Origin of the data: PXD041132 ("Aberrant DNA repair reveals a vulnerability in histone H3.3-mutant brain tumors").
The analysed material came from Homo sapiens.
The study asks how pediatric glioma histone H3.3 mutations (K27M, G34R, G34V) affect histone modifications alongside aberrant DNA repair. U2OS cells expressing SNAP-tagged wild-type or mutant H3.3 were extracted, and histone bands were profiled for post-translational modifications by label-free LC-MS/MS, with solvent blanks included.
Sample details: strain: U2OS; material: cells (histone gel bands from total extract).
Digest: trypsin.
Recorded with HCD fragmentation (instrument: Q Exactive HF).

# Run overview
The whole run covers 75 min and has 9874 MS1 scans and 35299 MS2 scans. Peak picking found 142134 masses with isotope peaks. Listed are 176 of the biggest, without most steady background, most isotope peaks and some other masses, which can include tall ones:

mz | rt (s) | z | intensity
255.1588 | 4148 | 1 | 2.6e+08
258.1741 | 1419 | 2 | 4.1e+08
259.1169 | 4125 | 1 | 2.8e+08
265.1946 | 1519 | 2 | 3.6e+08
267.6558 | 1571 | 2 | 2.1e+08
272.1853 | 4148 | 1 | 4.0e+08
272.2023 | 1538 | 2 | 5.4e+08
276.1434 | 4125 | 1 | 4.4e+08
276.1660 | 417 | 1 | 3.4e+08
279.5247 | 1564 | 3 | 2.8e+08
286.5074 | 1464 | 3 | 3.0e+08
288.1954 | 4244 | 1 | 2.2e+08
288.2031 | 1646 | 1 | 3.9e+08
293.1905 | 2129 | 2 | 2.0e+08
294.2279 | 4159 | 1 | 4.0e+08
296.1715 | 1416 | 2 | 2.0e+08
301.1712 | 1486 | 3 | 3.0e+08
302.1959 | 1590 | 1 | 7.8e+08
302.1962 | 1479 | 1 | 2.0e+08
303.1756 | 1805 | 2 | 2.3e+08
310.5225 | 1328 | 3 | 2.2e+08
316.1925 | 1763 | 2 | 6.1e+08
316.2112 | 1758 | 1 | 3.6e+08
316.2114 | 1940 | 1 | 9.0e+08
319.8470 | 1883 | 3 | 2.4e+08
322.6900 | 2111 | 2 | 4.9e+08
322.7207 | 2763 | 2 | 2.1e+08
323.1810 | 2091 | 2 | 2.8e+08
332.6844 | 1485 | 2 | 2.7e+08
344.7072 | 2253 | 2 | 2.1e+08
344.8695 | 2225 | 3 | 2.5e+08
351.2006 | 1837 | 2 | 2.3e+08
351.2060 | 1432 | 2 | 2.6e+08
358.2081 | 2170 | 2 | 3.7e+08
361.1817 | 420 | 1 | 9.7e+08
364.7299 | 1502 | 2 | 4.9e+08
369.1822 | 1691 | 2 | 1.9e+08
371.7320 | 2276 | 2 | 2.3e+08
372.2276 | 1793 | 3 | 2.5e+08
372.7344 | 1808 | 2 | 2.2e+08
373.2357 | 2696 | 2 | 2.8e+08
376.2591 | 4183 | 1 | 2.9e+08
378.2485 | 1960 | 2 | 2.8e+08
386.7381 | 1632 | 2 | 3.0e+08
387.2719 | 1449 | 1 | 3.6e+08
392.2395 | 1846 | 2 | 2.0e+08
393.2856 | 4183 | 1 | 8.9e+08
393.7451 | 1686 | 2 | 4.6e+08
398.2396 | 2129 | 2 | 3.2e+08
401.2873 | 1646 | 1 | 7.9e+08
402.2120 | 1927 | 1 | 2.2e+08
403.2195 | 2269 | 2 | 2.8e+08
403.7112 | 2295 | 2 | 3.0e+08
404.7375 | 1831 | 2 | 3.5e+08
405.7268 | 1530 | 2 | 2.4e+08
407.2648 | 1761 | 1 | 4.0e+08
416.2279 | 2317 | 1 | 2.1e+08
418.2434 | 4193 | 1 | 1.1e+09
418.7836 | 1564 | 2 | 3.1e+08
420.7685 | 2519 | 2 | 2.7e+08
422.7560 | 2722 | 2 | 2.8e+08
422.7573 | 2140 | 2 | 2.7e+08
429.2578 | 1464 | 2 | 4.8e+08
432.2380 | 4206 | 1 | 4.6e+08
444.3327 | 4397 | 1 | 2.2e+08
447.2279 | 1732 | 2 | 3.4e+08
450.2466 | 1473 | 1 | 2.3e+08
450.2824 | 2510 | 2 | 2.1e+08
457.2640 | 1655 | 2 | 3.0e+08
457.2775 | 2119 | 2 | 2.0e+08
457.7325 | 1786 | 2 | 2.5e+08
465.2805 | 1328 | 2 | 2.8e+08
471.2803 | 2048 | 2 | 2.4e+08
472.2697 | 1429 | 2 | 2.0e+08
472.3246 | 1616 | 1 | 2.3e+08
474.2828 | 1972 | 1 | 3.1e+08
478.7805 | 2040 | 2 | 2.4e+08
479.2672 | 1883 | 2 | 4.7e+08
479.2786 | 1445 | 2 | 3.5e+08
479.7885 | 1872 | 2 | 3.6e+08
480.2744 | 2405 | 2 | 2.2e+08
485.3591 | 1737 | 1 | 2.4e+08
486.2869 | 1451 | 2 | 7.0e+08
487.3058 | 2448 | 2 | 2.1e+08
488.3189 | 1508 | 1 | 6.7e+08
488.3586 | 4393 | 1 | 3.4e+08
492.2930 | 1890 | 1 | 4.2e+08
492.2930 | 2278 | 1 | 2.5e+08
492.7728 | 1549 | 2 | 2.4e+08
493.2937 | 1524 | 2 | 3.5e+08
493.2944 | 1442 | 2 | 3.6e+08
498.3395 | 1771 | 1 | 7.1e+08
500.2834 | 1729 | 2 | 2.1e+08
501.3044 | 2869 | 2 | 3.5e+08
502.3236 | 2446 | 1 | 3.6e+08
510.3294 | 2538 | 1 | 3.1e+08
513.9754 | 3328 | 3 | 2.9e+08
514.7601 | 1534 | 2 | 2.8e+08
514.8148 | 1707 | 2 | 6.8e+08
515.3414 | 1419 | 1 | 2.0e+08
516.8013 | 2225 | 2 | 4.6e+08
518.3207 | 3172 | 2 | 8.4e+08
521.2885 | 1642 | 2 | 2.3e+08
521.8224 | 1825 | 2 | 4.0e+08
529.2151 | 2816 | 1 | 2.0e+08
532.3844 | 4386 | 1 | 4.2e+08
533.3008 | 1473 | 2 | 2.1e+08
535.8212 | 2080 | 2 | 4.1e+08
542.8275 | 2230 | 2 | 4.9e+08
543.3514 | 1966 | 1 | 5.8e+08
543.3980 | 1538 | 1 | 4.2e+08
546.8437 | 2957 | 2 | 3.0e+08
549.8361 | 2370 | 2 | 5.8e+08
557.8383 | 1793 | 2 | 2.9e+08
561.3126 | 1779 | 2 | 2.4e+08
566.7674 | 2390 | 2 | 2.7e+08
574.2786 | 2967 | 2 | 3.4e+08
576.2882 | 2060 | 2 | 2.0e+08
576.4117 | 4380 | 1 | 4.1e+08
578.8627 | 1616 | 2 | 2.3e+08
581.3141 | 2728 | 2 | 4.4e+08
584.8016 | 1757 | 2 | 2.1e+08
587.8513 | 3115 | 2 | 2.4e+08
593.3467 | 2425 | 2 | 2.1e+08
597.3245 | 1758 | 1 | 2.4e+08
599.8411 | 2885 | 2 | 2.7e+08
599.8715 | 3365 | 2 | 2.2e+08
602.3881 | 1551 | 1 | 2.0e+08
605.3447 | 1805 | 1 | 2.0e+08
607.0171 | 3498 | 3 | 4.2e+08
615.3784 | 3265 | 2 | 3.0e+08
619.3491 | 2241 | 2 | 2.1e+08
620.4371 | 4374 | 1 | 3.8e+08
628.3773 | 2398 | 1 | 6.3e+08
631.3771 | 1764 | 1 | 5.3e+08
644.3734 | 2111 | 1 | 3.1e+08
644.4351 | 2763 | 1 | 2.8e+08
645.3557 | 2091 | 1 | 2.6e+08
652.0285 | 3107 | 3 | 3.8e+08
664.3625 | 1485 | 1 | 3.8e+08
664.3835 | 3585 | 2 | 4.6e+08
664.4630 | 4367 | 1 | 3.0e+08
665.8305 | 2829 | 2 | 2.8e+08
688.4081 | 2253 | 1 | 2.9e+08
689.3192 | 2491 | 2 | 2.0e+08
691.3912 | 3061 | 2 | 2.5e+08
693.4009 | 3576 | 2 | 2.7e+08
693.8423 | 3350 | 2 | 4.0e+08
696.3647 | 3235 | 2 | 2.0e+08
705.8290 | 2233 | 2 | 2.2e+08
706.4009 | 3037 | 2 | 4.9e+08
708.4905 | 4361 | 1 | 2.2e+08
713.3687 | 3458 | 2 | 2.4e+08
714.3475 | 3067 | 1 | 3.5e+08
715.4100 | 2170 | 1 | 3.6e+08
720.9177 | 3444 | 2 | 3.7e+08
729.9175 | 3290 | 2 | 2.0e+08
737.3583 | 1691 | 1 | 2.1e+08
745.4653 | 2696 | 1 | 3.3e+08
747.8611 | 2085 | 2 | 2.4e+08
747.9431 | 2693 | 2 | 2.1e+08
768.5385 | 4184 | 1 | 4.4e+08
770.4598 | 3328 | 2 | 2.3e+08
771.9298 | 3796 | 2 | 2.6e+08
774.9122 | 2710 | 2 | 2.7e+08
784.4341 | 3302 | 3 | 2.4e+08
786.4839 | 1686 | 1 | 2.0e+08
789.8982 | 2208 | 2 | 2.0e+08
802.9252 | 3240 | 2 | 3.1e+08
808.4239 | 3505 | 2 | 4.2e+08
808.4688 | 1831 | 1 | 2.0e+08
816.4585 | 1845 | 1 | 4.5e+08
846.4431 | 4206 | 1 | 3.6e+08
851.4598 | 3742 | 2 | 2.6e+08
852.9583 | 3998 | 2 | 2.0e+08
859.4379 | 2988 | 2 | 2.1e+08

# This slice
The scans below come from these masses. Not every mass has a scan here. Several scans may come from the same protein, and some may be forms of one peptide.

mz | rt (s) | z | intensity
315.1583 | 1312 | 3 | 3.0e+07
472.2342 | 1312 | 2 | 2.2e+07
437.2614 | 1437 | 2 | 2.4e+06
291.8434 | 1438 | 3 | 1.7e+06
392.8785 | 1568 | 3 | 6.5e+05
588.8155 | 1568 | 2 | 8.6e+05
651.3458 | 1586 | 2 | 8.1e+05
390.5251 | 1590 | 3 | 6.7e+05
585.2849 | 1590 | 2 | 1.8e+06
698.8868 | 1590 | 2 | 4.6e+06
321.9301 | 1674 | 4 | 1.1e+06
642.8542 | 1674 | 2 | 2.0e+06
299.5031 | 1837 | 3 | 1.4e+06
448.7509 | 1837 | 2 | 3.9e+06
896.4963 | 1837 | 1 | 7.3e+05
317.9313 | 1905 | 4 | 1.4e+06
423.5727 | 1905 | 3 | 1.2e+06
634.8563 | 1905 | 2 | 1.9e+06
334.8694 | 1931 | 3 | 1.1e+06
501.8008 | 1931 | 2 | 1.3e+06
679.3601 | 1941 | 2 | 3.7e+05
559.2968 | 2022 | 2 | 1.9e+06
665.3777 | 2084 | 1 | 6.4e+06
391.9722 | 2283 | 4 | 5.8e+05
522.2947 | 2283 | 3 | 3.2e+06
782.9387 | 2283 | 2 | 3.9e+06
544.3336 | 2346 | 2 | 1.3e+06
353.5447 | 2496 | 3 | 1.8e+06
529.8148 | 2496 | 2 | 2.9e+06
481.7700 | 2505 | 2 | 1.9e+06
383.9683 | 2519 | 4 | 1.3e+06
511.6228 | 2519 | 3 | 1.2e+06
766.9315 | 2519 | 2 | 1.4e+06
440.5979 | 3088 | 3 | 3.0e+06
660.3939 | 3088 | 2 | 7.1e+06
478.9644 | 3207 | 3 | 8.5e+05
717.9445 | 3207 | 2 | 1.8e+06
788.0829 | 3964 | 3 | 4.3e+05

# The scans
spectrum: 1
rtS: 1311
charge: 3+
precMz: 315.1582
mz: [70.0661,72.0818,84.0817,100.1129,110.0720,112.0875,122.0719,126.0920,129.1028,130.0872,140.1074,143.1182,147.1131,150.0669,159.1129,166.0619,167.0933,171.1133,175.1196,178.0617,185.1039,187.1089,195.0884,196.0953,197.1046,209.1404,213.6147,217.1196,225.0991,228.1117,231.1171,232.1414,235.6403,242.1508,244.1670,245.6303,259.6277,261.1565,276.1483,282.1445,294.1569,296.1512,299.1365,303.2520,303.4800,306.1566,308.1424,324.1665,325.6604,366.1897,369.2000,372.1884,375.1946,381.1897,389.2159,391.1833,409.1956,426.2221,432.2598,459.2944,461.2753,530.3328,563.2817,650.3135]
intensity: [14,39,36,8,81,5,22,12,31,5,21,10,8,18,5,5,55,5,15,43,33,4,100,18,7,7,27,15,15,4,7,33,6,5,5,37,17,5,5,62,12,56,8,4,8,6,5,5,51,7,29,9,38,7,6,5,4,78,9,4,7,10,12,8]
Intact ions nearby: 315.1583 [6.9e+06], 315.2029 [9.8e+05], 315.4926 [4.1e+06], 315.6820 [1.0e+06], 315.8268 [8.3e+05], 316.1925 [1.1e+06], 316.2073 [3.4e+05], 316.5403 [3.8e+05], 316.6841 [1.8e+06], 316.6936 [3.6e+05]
Assignments: 72.0818 = immonium V | 110.0720 = immonium H | 112.0875 = immonium R-NH3 | 159.1129 = VS-CO internal | 167.0933 = a2 | 175.1196 = y1 | 185.1039 = y3^2 | 187.1089 = VS internal | 195.0884 = b2 | 197.1046 = SH-CO internal | 213.6147 = y4^2 | 225.0991 = SH internal | 232.1414 = y2 | 259.6277 = b5^2 | 276.1483 = b3-H2O | 282.1445 = y5^2 | 294.1569 = b3 | 296.1512 = y8^3 | 306.1566 = HVS-H2O internal | 324.1665 = HVS internal | 325.6604 = y6^2 | 366.1897 = y7-H2O^2 | 369.2000 = y3 | 375.1946 = y7^2 | 381.1897 = b4 | 409.1956 = y4-NH3 | 426.2221 = y4 | 563.2817 = y5 | 650.3135 = y6
Match: GHVSHGHGR
Match probability: 99%

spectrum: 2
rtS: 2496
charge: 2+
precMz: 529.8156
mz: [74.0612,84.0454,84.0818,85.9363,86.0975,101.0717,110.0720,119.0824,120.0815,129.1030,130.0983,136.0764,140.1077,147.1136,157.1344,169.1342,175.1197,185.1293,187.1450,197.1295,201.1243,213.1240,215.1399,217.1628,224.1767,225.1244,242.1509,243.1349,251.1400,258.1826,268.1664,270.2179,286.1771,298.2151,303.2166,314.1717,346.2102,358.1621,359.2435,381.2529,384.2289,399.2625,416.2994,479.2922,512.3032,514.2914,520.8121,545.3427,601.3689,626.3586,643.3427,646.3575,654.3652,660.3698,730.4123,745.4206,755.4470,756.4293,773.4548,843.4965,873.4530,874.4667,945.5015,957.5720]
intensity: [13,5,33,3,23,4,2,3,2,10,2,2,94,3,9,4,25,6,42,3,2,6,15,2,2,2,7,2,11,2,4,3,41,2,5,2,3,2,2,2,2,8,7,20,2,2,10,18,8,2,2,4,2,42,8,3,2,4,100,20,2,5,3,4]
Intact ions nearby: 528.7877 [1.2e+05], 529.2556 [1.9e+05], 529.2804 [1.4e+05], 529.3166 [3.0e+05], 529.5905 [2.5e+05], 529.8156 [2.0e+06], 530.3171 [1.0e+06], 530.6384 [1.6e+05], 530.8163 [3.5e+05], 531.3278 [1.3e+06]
Assignments: 74.0612 = a1 | 84.0454 = immonium E-H2O | 84.0818 = immonium K-NH3 | 86.0975 = immonium L/I | 175.1197 = y1 | 215.1399 = EL-CO internal | 225.1244 = EL-H2O internal | 243.1349 = EL internal | 258.1826 = a2 | 268.1664 = b2-H2O | 270.2179 = K(prop)L-CO internal | 286.1771 = b2 | 298.2151 = K(prop)L internal | 303.2166 = y2 | 358.1621 = LDE internal | 381.2529 = b3-H2O | 399.2625 = b3 | 416.2994 = y3 | 479.2922 = y7^2 | 514.2914 = b4 | 520.8121 = precursor-H2O^2 | 545.3427 = y4 | 643.3427 = y5-NH3 | 660.3698 = y5 | 755.4470 = y6-H2O | 756.4293 = y6-NH3 | 773.4548 = y6 | 957.5720 = y7
Match: TK(prop)LDELKR
Match probability: 90%

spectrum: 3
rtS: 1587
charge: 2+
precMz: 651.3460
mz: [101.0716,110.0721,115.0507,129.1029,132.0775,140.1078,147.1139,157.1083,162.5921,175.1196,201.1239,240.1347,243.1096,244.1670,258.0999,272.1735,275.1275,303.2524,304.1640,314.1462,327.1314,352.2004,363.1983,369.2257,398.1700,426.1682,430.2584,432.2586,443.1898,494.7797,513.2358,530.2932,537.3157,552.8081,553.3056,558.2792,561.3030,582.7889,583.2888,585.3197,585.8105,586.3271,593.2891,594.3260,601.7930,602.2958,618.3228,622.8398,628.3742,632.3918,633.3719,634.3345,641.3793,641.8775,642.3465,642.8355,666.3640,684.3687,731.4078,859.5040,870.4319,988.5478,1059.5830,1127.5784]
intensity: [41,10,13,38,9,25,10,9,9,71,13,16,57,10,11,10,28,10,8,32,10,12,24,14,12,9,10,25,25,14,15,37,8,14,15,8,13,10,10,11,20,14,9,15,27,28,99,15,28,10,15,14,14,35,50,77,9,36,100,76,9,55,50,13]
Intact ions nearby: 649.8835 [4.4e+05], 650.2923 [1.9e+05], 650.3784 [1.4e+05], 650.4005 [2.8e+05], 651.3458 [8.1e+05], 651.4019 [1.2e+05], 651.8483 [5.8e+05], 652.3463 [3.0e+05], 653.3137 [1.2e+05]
Assignments: 101.0716 = immonium Q | 115.0507 = b2 | 157.1083 = y1-H2O | 175.1196 = y1 | 243.1096 = b3 | 304.1640 = y2 | 314.1462 = b4 | 426.1682 = b5-NH3 | 430.2584 = y7^2 | 432.2586 = y3 | 443.1898 = b5 | 494.7797 = y8^2 | 530.2932 = y9^2 | 561.3030 = y4 | 585.3197 = y10-H2O^2 | 585.8105 = y10-NH3^2 | 594.3260 = y10^2 | 618.3228 = y5 | 622.8398 = y11^2 | 642.3465 = precursor-H2O^2 | 642.8355 = precursor-NH3^2 | 666.3640 = b7-H2O | 684.3687 = b7 | 731.4078 = y6 | 859.5040 = y7 | 870.4319 = b9 | 988.5478 = y8 | 1059.5830 = y9 | 1127.5784 = b11
Match: GGQAEKLGEKER
Match probability: 99%

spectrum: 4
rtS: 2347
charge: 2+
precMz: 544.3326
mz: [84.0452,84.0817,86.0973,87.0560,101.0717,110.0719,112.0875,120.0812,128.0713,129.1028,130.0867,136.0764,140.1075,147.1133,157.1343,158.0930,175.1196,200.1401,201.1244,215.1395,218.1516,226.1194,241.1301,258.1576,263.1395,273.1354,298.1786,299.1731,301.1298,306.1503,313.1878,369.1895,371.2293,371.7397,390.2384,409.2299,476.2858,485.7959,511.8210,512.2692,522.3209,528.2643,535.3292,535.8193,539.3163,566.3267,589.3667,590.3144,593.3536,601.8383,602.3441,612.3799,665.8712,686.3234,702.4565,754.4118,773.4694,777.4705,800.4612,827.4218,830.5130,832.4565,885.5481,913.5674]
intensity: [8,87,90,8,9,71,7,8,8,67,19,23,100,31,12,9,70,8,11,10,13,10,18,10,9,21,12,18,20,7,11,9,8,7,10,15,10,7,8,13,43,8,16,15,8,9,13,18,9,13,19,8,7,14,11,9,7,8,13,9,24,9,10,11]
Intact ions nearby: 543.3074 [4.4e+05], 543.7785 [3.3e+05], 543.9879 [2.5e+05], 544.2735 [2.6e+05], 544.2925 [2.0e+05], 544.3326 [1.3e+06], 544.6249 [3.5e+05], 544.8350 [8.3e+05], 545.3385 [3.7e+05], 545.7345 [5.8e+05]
Assignments: 84.0452 = immonium Q-NH3 | 86.0973 = immonium L/I | 101.0717 = immonium Q | 112.0875 = immonium R-NH3 | 158.0930 = y1-NH3 | 175.1196 = y1 | 241.1301 = b2-NH3 | 258.1576 = b2 | 298.1786 = b5-NH3^2 | 369.1895 = b3-NH3 | 476.2858 = y4 | 535.3292 = precursor-H2O^2 | 535.8193 = precursor-NH3^2 | 589.3667 = y5 | 612.3799 = b5 | 702.4565 = y6 | 800.4612 = b7 | 830.5130 = y7
Match: TRQIISTIR
Match probability: 99%

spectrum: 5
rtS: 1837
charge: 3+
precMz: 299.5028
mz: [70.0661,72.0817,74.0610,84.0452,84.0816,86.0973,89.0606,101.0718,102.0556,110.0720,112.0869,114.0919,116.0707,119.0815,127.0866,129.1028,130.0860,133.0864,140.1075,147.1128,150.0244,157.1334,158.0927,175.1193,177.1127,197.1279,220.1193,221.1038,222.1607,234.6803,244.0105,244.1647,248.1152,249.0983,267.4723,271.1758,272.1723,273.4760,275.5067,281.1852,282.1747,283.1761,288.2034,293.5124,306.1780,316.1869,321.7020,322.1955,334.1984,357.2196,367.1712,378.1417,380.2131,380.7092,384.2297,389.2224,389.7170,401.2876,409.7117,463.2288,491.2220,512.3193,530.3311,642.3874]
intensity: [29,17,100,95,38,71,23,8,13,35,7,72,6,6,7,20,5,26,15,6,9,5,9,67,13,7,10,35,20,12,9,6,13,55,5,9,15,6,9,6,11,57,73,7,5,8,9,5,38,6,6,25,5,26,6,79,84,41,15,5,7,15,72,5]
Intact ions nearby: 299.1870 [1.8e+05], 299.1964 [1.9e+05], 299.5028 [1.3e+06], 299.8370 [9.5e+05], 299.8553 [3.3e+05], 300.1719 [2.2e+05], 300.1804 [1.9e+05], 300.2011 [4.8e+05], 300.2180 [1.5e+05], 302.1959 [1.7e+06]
Assignments: 74.0610 = a1 | 84.0452 = immonium E-H2O | 86.0973 = immonium L/I | 101.0718 = immonium Q | 102.0556 = immonium E | 110.0720 = immonium H | 112.0869 = immonium R-NH3 | 158.0927 = y1-NH3 | 175.1193 = y1 | 271.1758 = y2-NH3 | 288.2034 = y2 | 334.1984 = y5^2 | 367.1712 = b3 | 389.2224 = y6-H2O^2 | 389.7170 = y6-NH3^2 | 401.2876 = y3 | 512.3193 = y4-H2O | 530.3311 = y4
Match: TQHEILR
Match probability: 99%

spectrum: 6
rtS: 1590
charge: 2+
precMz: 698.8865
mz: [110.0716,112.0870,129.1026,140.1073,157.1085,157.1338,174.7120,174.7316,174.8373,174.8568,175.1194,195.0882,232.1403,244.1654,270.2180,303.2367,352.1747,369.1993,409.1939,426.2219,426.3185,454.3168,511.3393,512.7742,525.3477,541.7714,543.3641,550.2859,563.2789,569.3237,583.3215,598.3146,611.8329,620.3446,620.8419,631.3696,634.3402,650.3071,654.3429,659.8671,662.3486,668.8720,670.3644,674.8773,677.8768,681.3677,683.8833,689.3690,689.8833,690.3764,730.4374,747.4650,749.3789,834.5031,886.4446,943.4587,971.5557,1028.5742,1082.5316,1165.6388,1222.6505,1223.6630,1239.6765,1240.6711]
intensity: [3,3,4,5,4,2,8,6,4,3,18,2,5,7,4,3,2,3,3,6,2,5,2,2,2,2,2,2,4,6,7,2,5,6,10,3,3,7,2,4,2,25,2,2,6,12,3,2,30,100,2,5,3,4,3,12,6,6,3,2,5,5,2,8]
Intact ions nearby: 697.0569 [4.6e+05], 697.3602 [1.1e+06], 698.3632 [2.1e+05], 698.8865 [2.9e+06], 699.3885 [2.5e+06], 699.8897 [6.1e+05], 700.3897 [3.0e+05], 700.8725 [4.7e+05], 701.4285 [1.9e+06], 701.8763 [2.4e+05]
Assignments: 110.0716 = immonium H | 112.0870 = immonium R-NH3 | 157.1085 = y1-H2O | 157.1338 = a1 | 175.1194 = y1 | 195.0882 = GH internal | 232.1403 = y2 | 270.2180 = a2 | 352.1747 = y3-NH3 | 369.1993 = y3 | 409.1939 = y4-NH3 | 426.2219 = y4 | 426.3185 = a3 | 454.3168 = b3 | 511.3393 = b4 | 541.7714 = y10-NH3^2 | 550.2859 = y10^2 | 563.2789 = y5 | 583.3215 = b10^2 | 598.3146 = y11-NH3^2 | 611.8329 = b11^2 | 631.3696 = b5-NH3 | 650.3071 = y6 | 689.8833 = precursor-H2O^2 | 690.3764 = precursor-NH3^2 | 730.4374 = b6-NH3 | 747.4650 = b6 | 749.3789 = y7 | 834.5031 = b7 | 886.4446 = y8 | 943.4587 = y9 | 971.5557 = b8 | 1028.5742 = b9 | 1082.5316 = y10-NH3 | 1165.6388 = b10 | 1222.6505 = b11 | 1223.6630 = b11 iso1
Match: K(prop)LRGHVSHGHGR
Match probability: 45%
Lower-ranked matches: (prop)-KLRGHVSHGHGR (30%)

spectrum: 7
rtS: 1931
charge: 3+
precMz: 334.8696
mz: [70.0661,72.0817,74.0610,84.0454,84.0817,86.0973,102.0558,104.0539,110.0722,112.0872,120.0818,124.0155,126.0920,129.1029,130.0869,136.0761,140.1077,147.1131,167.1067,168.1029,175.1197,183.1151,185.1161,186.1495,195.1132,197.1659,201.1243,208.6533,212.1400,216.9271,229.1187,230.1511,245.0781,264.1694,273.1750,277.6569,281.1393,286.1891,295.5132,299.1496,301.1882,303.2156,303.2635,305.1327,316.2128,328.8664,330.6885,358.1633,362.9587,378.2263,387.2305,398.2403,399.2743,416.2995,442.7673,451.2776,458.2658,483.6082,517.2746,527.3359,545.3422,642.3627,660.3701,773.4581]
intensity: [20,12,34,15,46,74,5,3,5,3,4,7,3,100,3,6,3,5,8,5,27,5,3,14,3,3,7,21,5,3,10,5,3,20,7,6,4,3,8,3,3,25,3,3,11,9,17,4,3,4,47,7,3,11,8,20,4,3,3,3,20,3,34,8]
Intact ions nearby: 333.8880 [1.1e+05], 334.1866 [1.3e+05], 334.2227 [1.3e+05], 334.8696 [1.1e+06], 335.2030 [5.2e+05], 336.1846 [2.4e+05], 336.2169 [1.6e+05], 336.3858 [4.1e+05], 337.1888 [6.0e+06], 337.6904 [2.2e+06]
Compared with scan 2, the neutral mass is about 56.03 Da lighter. The peaks in common include scan 2's y1, y2, y3, y4, y5 and y6. Shifted by that mass, divided by the ion's charge: scan 2's b2 to 230.1511, b4 to 458.2658, y7^2 to 451.2776.
Assignments: 74.0610 = a1 | 84.0454 = immonium E-H2O | 84.0817 = immonium K-NH3 | 86.0973 = immonium L/I | 102.0558 = immonium E | 112.0872 = immonium R-NH3 | 175.1197 = y1 | 201.1243 = LD-CO internal | 208.6533 = y3^2 | 212.1400 = b2-H2O | 229.1187 = LD internal | 230.1511 = b2 | 245.0781 = DE internal | 264.1694 = y4-H2O^2 | 273.1750 = y4^2 | 286.1891 = y2-NH3 | 301.1882 = y7^3 | 303.2156 = y2 | 328.8664 = precursor-H2O^3 | 330.6885 = y5^2 | 358.1633 = LDE internal | 378.2263 = y6-H2O^2 | 387.2305 = y6^2 | 399.2743 = y3-NH3 | 416.2995 = y3 | 442.7673 = y7-NH3^2 | 451.2776 = y7^2 | 458.2658 = b4 | 527.3359 = y4-H2O | 545.3422 = y4 | 642.3627 = y5-H2O | 660.3701 = y5 | 773.4581 = y6
Match: TKLDELKR
Match probability: 99%

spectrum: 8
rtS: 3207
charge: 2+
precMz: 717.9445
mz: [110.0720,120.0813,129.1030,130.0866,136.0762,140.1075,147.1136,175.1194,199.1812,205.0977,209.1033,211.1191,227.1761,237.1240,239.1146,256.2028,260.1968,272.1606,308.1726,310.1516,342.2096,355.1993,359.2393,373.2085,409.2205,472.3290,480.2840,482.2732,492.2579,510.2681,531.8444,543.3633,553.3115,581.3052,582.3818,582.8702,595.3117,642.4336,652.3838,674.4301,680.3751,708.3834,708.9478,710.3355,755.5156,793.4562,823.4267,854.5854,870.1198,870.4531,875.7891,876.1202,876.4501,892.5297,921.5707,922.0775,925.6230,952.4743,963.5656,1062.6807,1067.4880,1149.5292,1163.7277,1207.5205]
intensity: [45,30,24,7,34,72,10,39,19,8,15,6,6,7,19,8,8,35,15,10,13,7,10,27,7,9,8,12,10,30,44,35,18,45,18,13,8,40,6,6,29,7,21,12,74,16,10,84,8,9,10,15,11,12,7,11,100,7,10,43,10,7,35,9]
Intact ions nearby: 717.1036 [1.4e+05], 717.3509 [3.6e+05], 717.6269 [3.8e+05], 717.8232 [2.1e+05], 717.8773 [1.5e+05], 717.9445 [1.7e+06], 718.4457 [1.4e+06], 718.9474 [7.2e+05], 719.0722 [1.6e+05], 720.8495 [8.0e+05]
Assignments: 110.0720 = immonium H | 175.1194 = y1 | 209.1033 = HA internal | 211.1191 = TH-CO internal | 239.1146 = TH internal | 272.1606 = b2 | 308.1726 = HAV internal | 310.1516 = THA internal | 355.1993 = b3-H2O | 359.2393 = y2 | 373.2085 = b3 | 409.2205 = THAV internal | 472.3290 = y3 | 482.2732 = a4 | 492.2579 = b4-H2O | 510.2681 = b4 | 531.8444 = y9^2 | 543.3633 = y4 | 553.3115 = a5 | 581.3052 = b5 | 642.4336 = y5 | 652.3838 = a6 | 674.4301 = y11^2 | 680.3751 = b6 | 755.5156 = y6 | 793.4562 = b7 | 854.5854 = y7 | 892.5297 = b8 | 925.6230 = y8 | 963.5656 = b9 | 1062.6807 = y9 | 1163.7277 = y10
Match: SK(prop)THAVLVALK(prop)R
Match probability: 90%

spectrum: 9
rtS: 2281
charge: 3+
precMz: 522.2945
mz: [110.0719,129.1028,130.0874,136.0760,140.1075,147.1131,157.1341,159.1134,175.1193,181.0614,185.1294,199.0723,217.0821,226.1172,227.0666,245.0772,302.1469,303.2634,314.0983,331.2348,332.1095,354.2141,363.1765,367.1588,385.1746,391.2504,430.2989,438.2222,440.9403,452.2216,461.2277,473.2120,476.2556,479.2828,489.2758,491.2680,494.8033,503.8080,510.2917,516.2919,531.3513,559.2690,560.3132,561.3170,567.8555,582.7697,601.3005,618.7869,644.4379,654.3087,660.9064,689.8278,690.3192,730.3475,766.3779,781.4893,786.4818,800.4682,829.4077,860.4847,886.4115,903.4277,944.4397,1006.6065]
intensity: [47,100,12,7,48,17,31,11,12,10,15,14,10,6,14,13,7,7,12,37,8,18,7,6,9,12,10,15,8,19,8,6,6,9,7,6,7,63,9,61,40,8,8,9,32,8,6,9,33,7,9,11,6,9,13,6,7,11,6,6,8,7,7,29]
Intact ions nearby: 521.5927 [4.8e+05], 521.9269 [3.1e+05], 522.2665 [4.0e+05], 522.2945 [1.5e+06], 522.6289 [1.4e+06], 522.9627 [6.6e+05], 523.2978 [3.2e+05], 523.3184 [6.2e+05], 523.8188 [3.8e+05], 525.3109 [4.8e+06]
Assignments: 110.0719 = immonium H | 129.1028 = y1-H2O | 130.0874 = y1-NH3 | 147.1131 = y1 | 217.0821 = a2 | 226.1172 = PGA internal | 227.0666 = b2-H2O | 245.0772 = b2 | 314.0983 = b3-H2O | 331.2348 = y2 | 332.1095 = b3 | 354.2141 = KPGA internal | 363.1765 = PGAH internal | 391.2504 = y6^2 | 430.2989 = y3 | 440.9403 = y12^3 | 452.2216 = b9-H2O^2 | 461.2277 = b9^2 | 479.2828 = y13^3 | 494.8033 = y9-H2O^2 | 503.8080 = y9^2 | 516.2919 = precursor-H2O^3 | 531.3513 = y4 | 559.2690 = b5 | 567.8555 = y10^2 | 644.4379 = y5 | 660.9064 = y12^2 | 766.3779 = b8-H2O | 781.4893 = y6 | 903.4277 = b9-H2O | 1006.6065 = y9
Match: EDSVKPGAHLTVK(prop)K
Match probability: 90%

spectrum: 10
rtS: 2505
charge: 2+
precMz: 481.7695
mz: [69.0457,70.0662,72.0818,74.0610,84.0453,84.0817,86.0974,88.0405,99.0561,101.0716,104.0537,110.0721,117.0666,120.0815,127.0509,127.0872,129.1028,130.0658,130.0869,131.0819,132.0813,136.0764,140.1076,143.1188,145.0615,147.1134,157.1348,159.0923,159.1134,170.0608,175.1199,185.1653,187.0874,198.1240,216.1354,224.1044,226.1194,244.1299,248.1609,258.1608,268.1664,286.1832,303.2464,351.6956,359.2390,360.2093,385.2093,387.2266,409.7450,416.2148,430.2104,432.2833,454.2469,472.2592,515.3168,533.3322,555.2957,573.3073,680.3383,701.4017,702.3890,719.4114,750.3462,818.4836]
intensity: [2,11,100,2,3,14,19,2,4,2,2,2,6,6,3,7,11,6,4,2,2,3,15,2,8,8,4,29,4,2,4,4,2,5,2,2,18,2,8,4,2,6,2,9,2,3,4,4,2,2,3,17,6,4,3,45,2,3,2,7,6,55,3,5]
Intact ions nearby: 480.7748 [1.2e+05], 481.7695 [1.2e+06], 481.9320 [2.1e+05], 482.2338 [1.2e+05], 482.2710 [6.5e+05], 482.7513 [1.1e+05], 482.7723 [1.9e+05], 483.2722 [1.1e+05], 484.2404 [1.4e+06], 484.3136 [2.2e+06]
Assignments: 72.0818 = immonium V | 74.0610 = immonium T | 84.0817 = immonium K-NH3 | 117.0666 = a2 | 127.0509 = b2-H2O | 129.1028 = y1-H2O | 130.0869 = y1-NH3 | 145.0615 = b2 | 147.1134 = y1 | 159.0923 = immonium W | 216.1354 = a3 | 226.1194 = b3-H2O | 244.1299 = b3 | 248.1609 = y2 | 258.1608 = y4-H2O^2 | 351.6956 = y5-NH3^2 | 360.2093 = y5^2 | 387.2266 = TK(prop)T internal | 409.7450 = y6^2 | 430.2104 = b4 | 432.2833 = y3 | 454.2469 = WTK(prop)-H2O internal | 472.2592 = WTK(prop) internal | 515.3168 = y4-H2O | 533.3322 = y4 | 573.3073 = WTK(prop)T internal | 701.4017 = y5-H2O | 702.3890 = y5-NH3 | 719.4114 = y5 | 818.4836 = y6
Match: GSVWTK(prop)TK
Match probability: 90%

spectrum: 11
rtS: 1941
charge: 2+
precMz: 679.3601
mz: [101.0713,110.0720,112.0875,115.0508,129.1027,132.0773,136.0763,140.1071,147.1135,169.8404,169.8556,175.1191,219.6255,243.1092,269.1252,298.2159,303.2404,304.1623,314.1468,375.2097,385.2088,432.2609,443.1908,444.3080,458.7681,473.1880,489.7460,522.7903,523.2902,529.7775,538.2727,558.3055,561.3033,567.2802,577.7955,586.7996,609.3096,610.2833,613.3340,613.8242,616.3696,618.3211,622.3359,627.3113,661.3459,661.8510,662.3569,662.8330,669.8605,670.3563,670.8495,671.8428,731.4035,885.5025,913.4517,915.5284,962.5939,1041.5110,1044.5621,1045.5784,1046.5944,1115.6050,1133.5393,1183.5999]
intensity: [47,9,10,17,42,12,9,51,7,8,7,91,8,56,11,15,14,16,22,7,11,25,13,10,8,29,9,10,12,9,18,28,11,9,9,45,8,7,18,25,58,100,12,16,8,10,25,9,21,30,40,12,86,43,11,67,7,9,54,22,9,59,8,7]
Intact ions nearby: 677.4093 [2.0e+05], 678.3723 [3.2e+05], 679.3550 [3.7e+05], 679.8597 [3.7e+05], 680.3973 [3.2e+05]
Compared with scan 3, this peptide measures about 56.03 Da heavier. Shared peaks include scan 3's b4, b5, y1, y2, y3, y4, y5 and y6. Shifted by that mass, divided by the ion's charge: that scan's b11 to 1183.5999, y7 to 915.5284, y8 to 1044.5621, y8^2 to 522.7903, y9 to 1115.6050.
Assignments: 101.0713 = immonium Q | 112.0875 = immonium R-NH3 | 115.0508 = b2 | 175.1191 = y1 | 243.1092 = b3 | 298.2159 = K(prop)L internal | 304.1623 = y2 | 314.1468 = b4 | 385.2088 = AEK(prop) internal | 432.2609 = y3 | 443.1908 = b5 | 522.7903 = y8^2 | 523.2902 = y8^2 iso1 | 558.3055 = y9^2 | 561.3033 = y4 | 609.3096 = b6-H2O | 610.2833 = b6-NH3 | 613.3340 = y10-H2O^2 | 613.8242 = y10-NH3^2 | 618.3211 = y5 | 622.3359 = y10^2 | 627.3113 = b6 | 670.3563 = precursor-H2O^2 | 670.8495 = precursor-NH3^2 | 731.4035 = y6 | 915.5284 = y7 | 1044.5621 = y8 | 1115.6050 = y9 | 1183.5999 = b11
Match: GGQAEK(prop)LGEKER
Match probability: 90%

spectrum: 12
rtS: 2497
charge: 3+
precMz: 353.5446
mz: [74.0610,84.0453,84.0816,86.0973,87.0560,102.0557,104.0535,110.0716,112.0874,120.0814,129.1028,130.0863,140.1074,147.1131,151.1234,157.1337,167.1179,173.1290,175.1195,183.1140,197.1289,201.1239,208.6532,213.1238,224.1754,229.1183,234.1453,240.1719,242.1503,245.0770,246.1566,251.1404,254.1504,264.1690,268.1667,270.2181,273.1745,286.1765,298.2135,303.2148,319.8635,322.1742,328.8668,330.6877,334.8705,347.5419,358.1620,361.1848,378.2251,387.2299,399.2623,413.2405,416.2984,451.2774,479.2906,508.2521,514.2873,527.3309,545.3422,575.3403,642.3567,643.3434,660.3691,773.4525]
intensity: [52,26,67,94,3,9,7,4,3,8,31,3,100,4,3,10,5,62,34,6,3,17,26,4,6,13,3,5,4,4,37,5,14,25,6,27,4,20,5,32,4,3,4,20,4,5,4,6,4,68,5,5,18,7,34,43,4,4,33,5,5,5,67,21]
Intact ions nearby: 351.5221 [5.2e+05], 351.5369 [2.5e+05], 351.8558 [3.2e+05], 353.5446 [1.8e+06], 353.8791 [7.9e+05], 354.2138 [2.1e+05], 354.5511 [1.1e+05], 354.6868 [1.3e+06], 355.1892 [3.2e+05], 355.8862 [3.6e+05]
The same neutral mass as scan 2, in a different charge state and at about the same time. The peaks in common include that scan's b4, y1, y2, y3, y4, y5, y6 and y7^2.
Assignments: 74.0610 = a1 | 84.0453 = immonium E-H2O | 84.0816 = immonium K-NH3 | 86.0973 = immonium L/I | 102.0557 = immonium E | 112.0874 = immonium R-NH3 | 175.1195 = y1 | 201.1239 = LD-CO internal | 208.6532 = y3^2 | 229.1183 = LD internal | 245.0770 = DE internal | 264.1690 = y4-H2O^2 | 268.1667 = b2-H2O | 270.2181 = K(prop)L-CO internal | 273.1745 = y4^2 | 286.1765 = b2 | 298.2135 = K(prop)L internal | 303.2148 = y2 | 319.8635 = y7^3 | 330.6877 = y5^2 | 347.5419 = precursor-H2O^3 | 358.1620 = LDE internal | 378.2251 = y6-H2O^2 | 387.2299 = y6^2 | 399.2623 = b3 | 413.2405 = K(prop)LD internal | 416.2984 = y3 | 479.2906 = y7^2 | 514.2873 = b4 | 527.3309 = y4-H2O | 545.3422 = y4 | 642.3567 = y5-H2O | 643.3434 = y5-NH3 | 660.3691 = y5 | 773.4525 = y6
Match: TK(prop)LDELKR
Match probability: 90%

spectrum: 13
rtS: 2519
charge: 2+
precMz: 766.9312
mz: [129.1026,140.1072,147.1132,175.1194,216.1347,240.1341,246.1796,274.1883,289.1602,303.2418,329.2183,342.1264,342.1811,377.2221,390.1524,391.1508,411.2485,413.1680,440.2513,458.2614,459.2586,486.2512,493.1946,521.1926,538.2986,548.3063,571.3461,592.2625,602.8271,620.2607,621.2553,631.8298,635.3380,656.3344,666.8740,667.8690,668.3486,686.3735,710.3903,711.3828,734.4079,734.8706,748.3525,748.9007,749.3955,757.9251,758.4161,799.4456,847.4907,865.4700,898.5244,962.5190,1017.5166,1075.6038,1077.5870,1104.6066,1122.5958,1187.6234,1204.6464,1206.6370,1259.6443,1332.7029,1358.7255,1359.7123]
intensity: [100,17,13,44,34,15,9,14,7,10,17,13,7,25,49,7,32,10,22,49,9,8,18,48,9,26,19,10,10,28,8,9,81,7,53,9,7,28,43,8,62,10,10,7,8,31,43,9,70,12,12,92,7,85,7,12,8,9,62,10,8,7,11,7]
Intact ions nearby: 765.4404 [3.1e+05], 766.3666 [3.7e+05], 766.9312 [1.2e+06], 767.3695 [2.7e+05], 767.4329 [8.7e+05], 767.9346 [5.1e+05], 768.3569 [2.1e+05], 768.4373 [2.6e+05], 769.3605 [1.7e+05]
Assignments: 175.1194 = y1 | 216.1347 = SK internal | 274.1883 = y2 | 329.2183 = b3 | 411.2485 = y3 | 440.2513 = b4-H2O | 458.2614 = b4 | 548.3063 = y4 | 571.3461 = b5 | 602.8271 = y10^2 | 635.3380 = y5 | 666.8740 = y11^2 | 686.3735 = b6 | 710.3903 = y12^2 | 734.4079 = y6 | 757.9251 = precursor-H2O^2 | 758.4161 = precursor-NH3^2 | 847.4907 = y7 | 898.5244 = b8 | 962.5190 = y8 | 1075.6038 = y9 | 1104.6066 = b10-H2O | 1187.6234 = y10-NH3 | 1204.6464 = y10
Match: LSKELDLVSHHVR
Match probability: 99%

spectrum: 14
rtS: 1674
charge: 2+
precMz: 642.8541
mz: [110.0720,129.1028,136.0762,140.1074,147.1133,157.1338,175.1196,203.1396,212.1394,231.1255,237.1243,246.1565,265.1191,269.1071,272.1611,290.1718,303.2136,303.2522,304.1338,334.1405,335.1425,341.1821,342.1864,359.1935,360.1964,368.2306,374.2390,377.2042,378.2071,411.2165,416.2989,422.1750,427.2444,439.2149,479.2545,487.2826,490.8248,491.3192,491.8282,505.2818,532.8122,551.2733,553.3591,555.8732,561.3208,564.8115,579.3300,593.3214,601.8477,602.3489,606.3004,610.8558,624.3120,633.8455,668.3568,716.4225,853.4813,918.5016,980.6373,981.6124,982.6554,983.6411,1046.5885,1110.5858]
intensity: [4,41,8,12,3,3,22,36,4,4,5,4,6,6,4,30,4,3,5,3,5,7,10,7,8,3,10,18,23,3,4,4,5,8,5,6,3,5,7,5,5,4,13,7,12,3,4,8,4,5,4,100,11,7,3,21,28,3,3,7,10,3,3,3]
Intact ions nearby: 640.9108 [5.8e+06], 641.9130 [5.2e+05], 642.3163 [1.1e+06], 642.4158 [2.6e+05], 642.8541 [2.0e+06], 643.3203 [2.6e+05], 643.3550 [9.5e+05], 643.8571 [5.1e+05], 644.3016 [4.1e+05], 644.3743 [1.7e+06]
Assignments: 110.0720 = immonium H | 129.1028 = a2 | 136.0762 = immonium Y | 175.1196 = y1 | 303.2136 = y2 | 304.1338 = b3 | 368.2306 = b4-CH4SO | 416.2989 = y3 | 427.2444 = y6^2 | 532.8122 = y8-CH4SO^2 | 551.2733 = b5-H2O | 553.3591 = y4 | 561.3208 = y9-CH4SO^2 | 564.8115 = y8^2 | 593.3214 = y9^2 | 610.8558 = precursor-CH4SO^2 | 633.8455 = precursor-H2O^2 | 668.3568 = b6-CH4SO | 716.4225 = y5 | 853.4813 = y6 | 918.5016 = b8-CH4SO | 1046.5885 = b9-CH4SO | 1110.5858 = b9
Match: VGM(ox)KHYHLKR
Match probability: 99%

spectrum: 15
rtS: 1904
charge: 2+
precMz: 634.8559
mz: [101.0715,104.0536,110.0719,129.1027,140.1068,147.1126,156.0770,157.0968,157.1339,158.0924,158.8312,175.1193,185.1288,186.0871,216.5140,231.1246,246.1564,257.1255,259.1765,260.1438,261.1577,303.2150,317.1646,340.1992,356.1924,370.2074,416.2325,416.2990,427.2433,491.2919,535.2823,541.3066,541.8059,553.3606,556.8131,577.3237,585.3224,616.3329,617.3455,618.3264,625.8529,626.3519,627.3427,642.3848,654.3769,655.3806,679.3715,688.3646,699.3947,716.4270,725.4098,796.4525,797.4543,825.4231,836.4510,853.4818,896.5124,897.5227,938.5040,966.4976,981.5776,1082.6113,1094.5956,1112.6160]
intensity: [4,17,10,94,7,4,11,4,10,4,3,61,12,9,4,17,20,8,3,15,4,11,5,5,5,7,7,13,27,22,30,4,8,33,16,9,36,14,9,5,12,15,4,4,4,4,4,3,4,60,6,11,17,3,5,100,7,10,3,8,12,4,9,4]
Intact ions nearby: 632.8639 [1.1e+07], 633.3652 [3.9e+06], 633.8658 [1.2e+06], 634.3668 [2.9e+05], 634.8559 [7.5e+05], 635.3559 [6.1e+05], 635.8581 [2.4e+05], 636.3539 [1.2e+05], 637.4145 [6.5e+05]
Against scan 14, this peptide measures about 16.00 Da lighter. The peaks in common include that scan's y1, y2, y3, y4, y5, y6 and y6^2. Moved by the same mass, divided by the ion's charge: that scan's b9 to 1094.5956, y8^2 to 556.8131, y9^2 to 585.3224.
Assignments: 104.0536 = immonium M | 110.0719 = immonium H | 129.1027 = a2 | 157.0968 = b2 | 158.0924 = y1-NH3 | 175.1193 = y1 | 260.1438 = a3 | 303.2150 = y2 | 317.1646 = GMK internal | 416.2325 = b4 | 416.2990 = y3 | 427.2433 = y6^2 | 491.2919 = y7^2 | 535.2823 = b5-H2O | 553.3606 = y4 | 556.8131 = y8^2 | 585.3224 = y9^2 | 625.8529 = precursor-H2O^2 | 626.3519 = precursor-H2O^2 iso1 | 699.3947 = y5-NH3 | 716.4270 = y5 | 836.4510 = y6-NH3 | 853.4818 = y6 | 938.5040 = a8 | 966.4976 = b8 | 981.5776 = y7 | 1094.5956 = b9 | 1112.6160 = y8
Match: VGMKHYHLKR
Match probability: 99%

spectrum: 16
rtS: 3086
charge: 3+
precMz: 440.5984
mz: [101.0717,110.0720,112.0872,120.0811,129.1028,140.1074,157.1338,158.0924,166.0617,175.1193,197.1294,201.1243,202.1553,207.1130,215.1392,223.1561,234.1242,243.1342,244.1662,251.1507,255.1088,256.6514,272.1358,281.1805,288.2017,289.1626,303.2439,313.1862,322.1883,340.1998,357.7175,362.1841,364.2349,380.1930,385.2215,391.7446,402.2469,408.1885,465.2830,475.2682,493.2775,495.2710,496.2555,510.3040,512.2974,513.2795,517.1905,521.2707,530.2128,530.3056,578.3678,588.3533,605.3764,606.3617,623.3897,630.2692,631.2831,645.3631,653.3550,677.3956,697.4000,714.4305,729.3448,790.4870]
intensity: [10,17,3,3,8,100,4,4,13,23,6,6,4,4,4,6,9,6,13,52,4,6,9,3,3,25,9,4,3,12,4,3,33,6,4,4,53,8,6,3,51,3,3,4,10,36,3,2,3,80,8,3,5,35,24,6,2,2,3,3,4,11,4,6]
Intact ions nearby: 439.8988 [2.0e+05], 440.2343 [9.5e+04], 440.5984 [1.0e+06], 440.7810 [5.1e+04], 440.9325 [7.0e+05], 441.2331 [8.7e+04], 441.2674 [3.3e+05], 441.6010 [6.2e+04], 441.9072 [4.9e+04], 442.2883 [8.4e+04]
Assignments: 101.0717 = immonium Q | 110.0720 = immonium H | 112.0872 = immonium R-NH3 | 158.0924 = y1-NH3 | 175.1193 = y1 | 215.1392 = LE-CO internal | 223.1561 = a2 | 243.1342 = LE internal | 251.1507 = b2 | 272.1358 = y2-NH3 | 289.1626 = y2 | 313.1862 = K(prop)Q internal | 357.7175 = y5^2 | 362.1841 = HLE-H2O internal | 364.2349 = b3 | 380.1930 = HLE internal | 385.2215 = y3-NH3 | 402.2469 = y3 | 465.2830 = a4 | 475.2682 = b4-H2O | 493.2775 = b4 | 512.2974 = y4-H2O | 513.2795 = y4-NH3 | 530.3056 = y4 | 578.3678 = a5 | 588.3533 = b5-H2O | 606.3617 = b5 | 697.4000 = y5-NH3 | 714.4305 = y5 | 790.4870 = b6
Match: IHLEIK(prop)QLNR
Match probability: 90%

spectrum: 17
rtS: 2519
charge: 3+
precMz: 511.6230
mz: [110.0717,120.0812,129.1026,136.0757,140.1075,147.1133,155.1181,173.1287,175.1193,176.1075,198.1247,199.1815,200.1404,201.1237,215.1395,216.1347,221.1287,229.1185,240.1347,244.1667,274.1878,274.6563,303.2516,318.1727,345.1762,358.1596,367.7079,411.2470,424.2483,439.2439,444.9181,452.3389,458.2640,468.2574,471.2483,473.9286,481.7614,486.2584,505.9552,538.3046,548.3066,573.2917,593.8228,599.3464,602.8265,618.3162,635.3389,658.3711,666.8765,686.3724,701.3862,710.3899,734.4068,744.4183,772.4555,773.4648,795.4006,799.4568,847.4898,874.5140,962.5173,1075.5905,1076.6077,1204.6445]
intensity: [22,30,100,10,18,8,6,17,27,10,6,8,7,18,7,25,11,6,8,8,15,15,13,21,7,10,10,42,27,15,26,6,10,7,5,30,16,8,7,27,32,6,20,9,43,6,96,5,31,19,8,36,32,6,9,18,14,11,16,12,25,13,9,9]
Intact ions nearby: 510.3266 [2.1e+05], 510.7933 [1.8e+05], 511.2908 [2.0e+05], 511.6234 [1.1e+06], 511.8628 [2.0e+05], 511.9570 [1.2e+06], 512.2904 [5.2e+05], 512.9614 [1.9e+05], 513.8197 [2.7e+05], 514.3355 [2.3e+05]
The same neutral mass as scan 13, at another charge and at about the same time. The peaks in common include scan 13's y5, y6, y7, y8, y10, y10^2, y11^2 and y12^2.
Assignments: 110.0717 = immonium H | 173.1287 = a2 | 175.1193 = y1 | 198.1247 = SK-H2O internal | 201.1237 = b2 | 216.1347 = SK internal | 229.1185 = LD internal | 274.1878 = y2 | 274.6563 = y4^2 | 318.1727 = y5^2 | 345.1762 = SKE internal | 358.1596 = ELD internal | 367.7079 = y6^2 | 411.2470 = y3 | 424.2483 = y7^2 | 444.9181 = y11^3 | 458.2640 = b4 | 471.2483 = ELDL internal | 473.9286 = y12^3 | 481.7614 = y8^2 | 486.2584 = KELD internal | 538.3046 = y9^2 | 548.3066 = y4 | 593.8228 = y10-H2O^2 | 602.8265 = y10^2 | 618.3162 = y5-NH3 | 635.3389 = y5 | 666.8765 = y11^2 | 686.3724 = b6 | 701.3862 = y12-H2O^2 | 710.3899 = y12^2 | 734.4068 = y6 | 799.4568 = b7 | 847.4898 = y7 | 962.5173 = y8 | 1204.6445 = y10
Match: LSKELDLVSHHVR
Match probability: 99%

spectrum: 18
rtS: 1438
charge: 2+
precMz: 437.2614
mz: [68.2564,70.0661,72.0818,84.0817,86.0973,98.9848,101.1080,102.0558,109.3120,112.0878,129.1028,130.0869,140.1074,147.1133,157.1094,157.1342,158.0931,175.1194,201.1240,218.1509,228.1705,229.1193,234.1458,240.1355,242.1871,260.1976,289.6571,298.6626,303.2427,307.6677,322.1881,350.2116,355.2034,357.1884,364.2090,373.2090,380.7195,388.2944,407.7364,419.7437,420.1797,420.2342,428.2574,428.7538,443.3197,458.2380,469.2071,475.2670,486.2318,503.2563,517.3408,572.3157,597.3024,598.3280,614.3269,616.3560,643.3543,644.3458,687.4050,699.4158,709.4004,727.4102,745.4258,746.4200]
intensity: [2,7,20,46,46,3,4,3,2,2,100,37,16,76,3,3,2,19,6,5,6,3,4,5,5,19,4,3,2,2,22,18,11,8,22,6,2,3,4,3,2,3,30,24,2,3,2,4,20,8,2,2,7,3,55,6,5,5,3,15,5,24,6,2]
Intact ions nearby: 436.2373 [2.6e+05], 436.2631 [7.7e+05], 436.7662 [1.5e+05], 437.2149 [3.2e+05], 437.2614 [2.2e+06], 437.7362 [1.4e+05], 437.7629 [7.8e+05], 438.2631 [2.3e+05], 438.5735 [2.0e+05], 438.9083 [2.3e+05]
Assignments: 84.0817 = immonium K-NH3 | 86.0973 = immonium L/I | 101.1080 = immonium K | 102.0558 = immonium E | 112.0878 = immonium R-NH3 | 129.1028 = y1-H2O | 130.0869 = y1-NH3 | 147.1133 = y1 | 242.1871 = y2-H2O | 260.1976 = y2 | 298.6626 = b5-H2O^2 | 307.6677 = b5^2 | 355.2034 = b6-H2O^2 | 357.1884 = b3 | 364.2090 = b6^2 | 388.2944 = y3 | 428.2574 = precursor-H2O^2 | 428.7538 = precursor-NH3^2 | 458.2380 = a4 | 469.2071 = b4-NH3 | 486.2318 = b4 | 517.3408 = y4 | 597.3024 = b5-NH3 | 614.3269 = b5 | 699.4158 = a6 | 709.4004 = b6-H2O | 727.4102 = b6
Match: RAEEKIK
Match probability: 98%

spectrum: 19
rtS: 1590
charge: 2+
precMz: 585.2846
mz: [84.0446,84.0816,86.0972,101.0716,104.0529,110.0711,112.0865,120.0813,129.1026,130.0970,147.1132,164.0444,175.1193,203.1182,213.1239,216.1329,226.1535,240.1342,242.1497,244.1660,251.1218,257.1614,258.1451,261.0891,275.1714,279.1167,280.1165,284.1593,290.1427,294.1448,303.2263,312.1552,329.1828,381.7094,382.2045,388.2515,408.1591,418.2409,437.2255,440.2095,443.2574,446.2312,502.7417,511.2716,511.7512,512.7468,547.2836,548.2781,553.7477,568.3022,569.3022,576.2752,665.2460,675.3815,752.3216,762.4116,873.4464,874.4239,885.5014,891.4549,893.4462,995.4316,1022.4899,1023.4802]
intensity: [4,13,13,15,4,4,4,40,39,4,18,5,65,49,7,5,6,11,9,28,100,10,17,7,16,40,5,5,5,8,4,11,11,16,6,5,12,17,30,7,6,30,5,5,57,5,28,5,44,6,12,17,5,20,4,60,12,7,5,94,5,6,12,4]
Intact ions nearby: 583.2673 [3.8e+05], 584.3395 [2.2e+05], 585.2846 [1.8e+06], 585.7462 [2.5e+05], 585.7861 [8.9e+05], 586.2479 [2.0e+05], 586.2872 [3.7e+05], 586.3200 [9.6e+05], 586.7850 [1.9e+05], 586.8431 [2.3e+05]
Assignments: 84.0446 = immonium E-H2O | 84.0816 = immonium K-NH3 | 104.0529 = immonium M | 112.0865 = immonium R-NH3 | 120.0813 = immonium F | 175.1193 = y1 | 216.1329 = SK internal | 240.1342 = KE-H2O internal | 251.1218 = a2 | 258.1451 = KE internal | 261.0891 = ME internal | 279.1167 = b2 | 290.1427 = y2 | 381.7094 = y6^2 | 408.1591 = b3 | 418.2409 = y3 | 437.2255 = y7-H2O^2 | 446.2312 = y7^2 | 502.7417 = y8-H2O^2 | 511.7512 = y8^2 | 547.2836 = y4 | 576.2752 = precursor-H2O^2 | 675.3815 = y5 | 762.4116 = y6 | 873.4464 = y7-H2O | 874.4239 = y7-NH3 | 891.4549 = y7 | 1022.4899 = y8
Match: FMESKEKDR
Match probability: 99%

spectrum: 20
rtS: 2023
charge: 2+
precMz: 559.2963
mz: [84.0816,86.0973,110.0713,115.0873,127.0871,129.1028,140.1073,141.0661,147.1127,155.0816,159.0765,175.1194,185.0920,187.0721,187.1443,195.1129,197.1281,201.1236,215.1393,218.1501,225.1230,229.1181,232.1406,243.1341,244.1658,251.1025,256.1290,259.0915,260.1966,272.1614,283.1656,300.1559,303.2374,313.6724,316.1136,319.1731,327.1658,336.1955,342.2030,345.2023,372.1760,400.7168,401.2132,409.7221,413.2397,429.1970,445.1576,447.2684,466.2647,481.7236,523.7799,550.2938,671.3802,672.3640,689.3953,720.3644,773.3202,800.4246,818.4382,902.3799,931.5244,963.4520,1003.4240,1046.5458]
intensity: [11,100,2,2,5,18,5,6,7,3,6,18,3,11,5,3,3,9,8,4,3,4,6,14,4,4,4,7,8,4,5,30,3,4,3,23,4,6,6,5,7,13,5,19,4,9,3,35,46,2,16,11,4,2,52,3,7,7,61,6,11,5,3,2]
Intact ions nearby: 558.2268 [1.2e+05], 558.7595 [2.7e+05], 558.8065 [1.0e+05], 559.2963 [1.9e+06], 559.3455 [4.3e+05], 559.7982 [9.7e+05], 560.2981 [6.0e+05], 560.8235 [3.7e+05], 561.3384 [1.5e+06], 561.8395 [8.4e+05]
Assignments: 84.0816 = immonium K-NH3 | 86.0973 = immonium L/I | 159.0765 = a2 | 175.1194 = y1 | 187.0721 = b2 | 201.1236 = DI-CO internal | 215.1393 = IE-CO internal | 225.1230 = IE-H2O internal | 229.1181 = DI internal | 232.1406 = y2 | 243.1341 = IE internal | 259.0915 = EE internal | 272.1614 = a3 | 300.1559 = b3 | 319.1731 = y3 | 336.1955 = y6-H2O^2 | 345.2023 = y6^2 | 372.1760 = IEE internal | 400.7168 = y7-H2O^2 | 401.2132 = y7-NH3^2 | 409.7221 = y7^2 | 429.1970 = b4 | 447.2684 = y4 | 466.2647 = y8^2 | 523.7799 = y9^2 | 550.2938 = precursor-H2O^2 | 671.3802 = y6-H2O | 672.3640 = y6-NH3 | 689.3953 = y6 | 800.4246 = y7-H2O | 818.4382 = y7 | 931.5244 = y8 | 1046.5458 = y9
Match: ADIEEIKSGR
Match probability: 99%

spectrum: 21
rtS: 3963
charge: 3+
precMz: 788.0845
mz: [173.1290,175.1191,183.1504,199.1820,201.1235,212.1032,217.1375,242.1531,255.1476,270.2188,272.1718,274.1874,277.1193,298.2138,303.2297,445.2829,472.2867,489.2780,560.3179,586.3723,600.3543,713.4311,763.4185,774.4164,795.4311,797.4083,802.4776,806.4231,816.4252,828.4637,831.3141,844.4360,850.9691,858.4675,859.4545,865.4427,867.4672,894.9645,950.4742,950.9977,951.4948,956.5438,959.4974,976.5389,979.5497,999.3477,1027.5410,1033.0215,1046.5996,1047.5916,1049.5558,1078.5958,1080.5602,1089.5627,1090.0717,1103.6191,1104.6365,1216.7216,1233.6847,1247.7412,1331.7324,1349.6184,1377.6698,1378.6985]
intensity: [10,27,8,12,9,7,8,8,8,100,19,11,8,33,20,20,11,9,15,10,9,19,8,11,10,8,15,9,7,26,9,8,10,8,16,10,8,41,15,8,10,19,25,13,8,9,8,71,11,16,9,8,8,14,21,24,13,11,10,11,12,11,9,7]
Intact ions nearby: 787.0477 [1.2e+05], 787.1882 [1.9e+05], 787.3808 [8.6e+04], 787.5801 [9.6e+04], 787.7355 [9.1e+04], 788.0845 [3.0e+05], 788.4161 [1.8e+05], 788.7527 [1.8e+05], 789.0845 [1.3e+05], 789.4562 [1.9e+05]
Assignments: 173.1290 = SL-CO internal | 175.1191 = y1 | 201.1235 = SL internal | 242.1531 = IQ internal | 255.1476 = y2-NH3 | 270.2188 = a2 | 272.1718 = y2 | 277.1193 = FE internal | 298.2138 = b2 | 445.2829 = b3 | 472.2867 = y4 | 600.3543 = y5 | 713.4311 = y6 | 774.4164 = b6 | 828.4637 = y7 | 859.4545 = y14^2 | 894.9645 = y15^2 | 950.4742 = y16-H2O^2 | 956.5438 = y8 | 959.4974 = y16^2 | 1033.0215 = y17^2 | 1080.5602 = y18-H2O^2 | 1089.5627 = y18^2 | 1090.0717 = y18^2 iso1 | 1103.6191 = y9 | 1216.7216 = y10 | 1331.7324 = y11
Match: K(prop)LFEAEEQDLFKDIQSLPR
Match probability: 90%

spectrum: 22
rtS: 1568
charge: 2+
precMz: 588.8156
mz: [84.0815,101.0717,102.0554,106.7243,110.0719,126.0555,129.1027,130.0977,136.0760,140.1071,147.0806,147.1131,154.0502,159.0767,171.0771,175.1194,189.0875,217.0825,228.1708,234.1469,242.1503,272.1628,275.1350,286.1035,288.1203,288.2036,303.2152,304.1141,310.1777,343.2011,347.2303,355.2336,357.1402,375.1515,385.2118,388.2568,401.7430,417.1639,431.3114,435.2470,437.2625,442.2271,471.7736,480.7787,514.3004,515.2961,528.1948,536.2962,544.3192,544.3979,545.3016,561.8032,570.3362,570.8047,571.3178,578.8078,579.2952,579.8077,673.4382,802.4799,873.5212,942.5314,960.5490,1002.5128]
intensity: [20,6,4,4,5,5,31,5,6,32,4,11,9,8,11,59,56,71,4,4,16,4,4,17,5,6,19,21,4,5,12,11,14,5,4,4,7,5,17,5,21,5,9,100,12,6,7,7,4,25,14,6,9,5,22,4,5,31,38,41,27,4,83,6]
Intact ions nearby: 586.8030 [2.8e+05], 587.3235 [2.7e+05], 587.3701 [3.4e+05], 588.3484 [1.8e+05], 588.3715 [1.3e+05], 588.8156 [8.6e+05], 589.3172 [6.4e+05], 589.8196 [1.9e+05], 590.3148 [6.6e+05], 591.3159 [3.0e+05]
Assignments: 84.0815 = immonium K-NH3 | 102.0554 = immonium E | 159.0767 = SA internal | 175.1194 = y1 | 189.0875 = a2 | 217.0825 = b2 | 286.1035 = b3-H2O | 288.1203 = ESA internal | 303.2152 = y2 | 304.1141 = b3 | 357.1402 = b4-H2O | 375.1515 = b4 | 401.7430 = y6^2 | 417.1639 = ESAE internal | 431.3114 = y3 | 437.2625 = y7^2 | 471.7736 = y8-H2O^2 | 480.7787 = y8^2 | 536.2962 = y9-H2O^2 | 544.3979 = y4 | 545.3016 = y9^2 | 579.8077 = precursor-H2O^2 | 673.4382 = y5 | 802.4799 = y6 | 873.5212 = y7 | 942.5314 = y8-H2O | 960.5490 = y8 | 1002.5128 = b9
Match: SESAEELKKR
Match probability: 99%

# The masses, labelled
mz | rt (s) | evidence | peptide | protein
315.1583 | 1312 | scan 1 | GHVSHGHGR | RPL27A
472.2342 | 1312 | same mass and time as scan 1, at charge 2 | GHVSHGHGR | RPL27A
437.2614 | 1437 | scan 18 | RAEEKIK | RPL27A
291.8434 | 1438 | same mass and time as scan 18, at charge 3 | RAEEKIK | RPL27A
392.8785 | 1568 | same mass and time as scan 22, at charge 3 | SESAEELKKR | APOL2
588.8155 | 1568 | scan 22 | SESAEELKKR | APOL2
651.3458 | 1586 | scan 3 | GGQAEKLGEKER | FARSA
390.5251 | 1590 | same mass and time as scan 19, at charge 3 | FMESKEKDR | FDFT1
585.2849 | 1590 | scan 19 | FMESKEKDR | FDFT1
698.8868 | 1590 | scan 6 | K(prop)LRGHVSHGHGR (only a guess) | RPL27A, if the peptide is right
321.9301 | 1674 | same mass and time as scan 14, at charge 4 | VGM(ox)KHYHLKR | RPL27A
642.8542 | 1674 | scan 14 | VGM(ox)KHYHLKR | RPL27A
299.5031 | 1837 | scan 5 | TQHEILR | LMAN1
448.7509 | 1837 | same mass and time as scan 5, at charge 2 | TQHEILR | LMAN1
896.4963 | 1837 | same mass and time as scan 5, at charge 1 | TQHEILR | LMAN1
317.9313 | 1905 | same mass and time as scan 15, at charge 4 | VGMKHYHLKR | RPL27A
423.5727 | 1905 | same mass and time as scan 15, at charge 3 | VGMKHYHLKR | RPL27A
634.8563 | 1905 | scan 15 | VGMKHYHLKR | RPL27A
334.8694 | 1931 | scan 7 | TKLDELKR | NUCB2 (or a close relative)
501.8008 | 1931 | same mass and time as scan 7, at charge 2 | TKLDELKR | NUCB2 (or a close relative)
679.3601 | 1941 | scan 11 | GGQAEK(prop)LGEKER | FARSA
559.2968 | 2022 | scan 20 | ADIEEIKSGR | NUCB2
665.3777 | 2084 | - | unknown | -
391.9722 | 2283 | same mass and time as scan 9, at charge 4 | EDSVKPGAHLTVK(prop)K | HNRNPA3
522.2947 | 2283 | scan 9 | EDSVKPGAHLTVK(prop)K | HNRNPA3
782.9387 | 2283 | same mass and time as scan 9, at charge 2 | EDSVKPGAHLTVK(prop)K | HNRNPA3
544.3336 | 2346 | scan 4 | TRQIISTIR | FDFT1
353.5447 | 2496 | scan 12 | TK(prop)LDELKR | NUCB2 (or a close relative)
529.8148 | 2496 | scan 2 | TK(prop)LDELKR | NUCB2 (or a close relative)
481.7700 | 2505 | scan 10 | GSVWTK(prop)TK | LMAN1
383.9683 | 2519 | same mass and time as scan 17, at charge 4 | LSKELDLVSHHVR | NUCB2
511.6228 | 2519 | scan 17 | LSKELDLVSHHVR | NUCB2
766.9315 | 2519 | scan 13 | LSKELDLVSHHVR | NUCB2
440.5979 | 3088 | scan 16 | IHLEIK(prop)QLNR | LMAN1
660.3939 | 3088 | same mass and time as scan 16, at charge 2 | IHLEIK(prop)QLNR | LMAN1
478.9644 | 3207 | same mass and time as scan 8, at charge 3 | SK(prop)THAVLVALK(prop)R | PSMA1
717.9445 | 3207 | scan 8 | SK(prop)THAVLVALK(prop)R | PSMA1
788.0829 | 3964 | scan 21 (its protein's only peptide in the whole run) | K(prop)LFEAEEQDLFKDIQSLPR | EHD1 (rests on one peptide)

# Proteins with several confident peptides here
- Scans 1, 14, 15 and 18: 3 peptides of Large ribosomal subunit protein uL15 (RPL27A, P46776). These scans cover residues 13-21, 56-65 and 132-138 of its 148 residues. Scan 6 may belong here too.
- Scans 2, 7, 12, 13, 17 and 20: 3 peptides of Nucleobindin-2 (NUCB2, P80303). These scans cover residues 78-108 of its 420 residues. 1 of the peptides could also come from a close relative.
- Scans 4 and 19: 2 peptides of Squalene synthase (FDFT1, P37268). These scans cover residues 111-119 and 359-367 of its 417 residues.
- Scans 5, 10 and 16: 3 peptides of Protein ERGIC-53 (LMAN1, P49257). These scans cover residues 91-98, 341-350 and 395-401 of its 510 residues.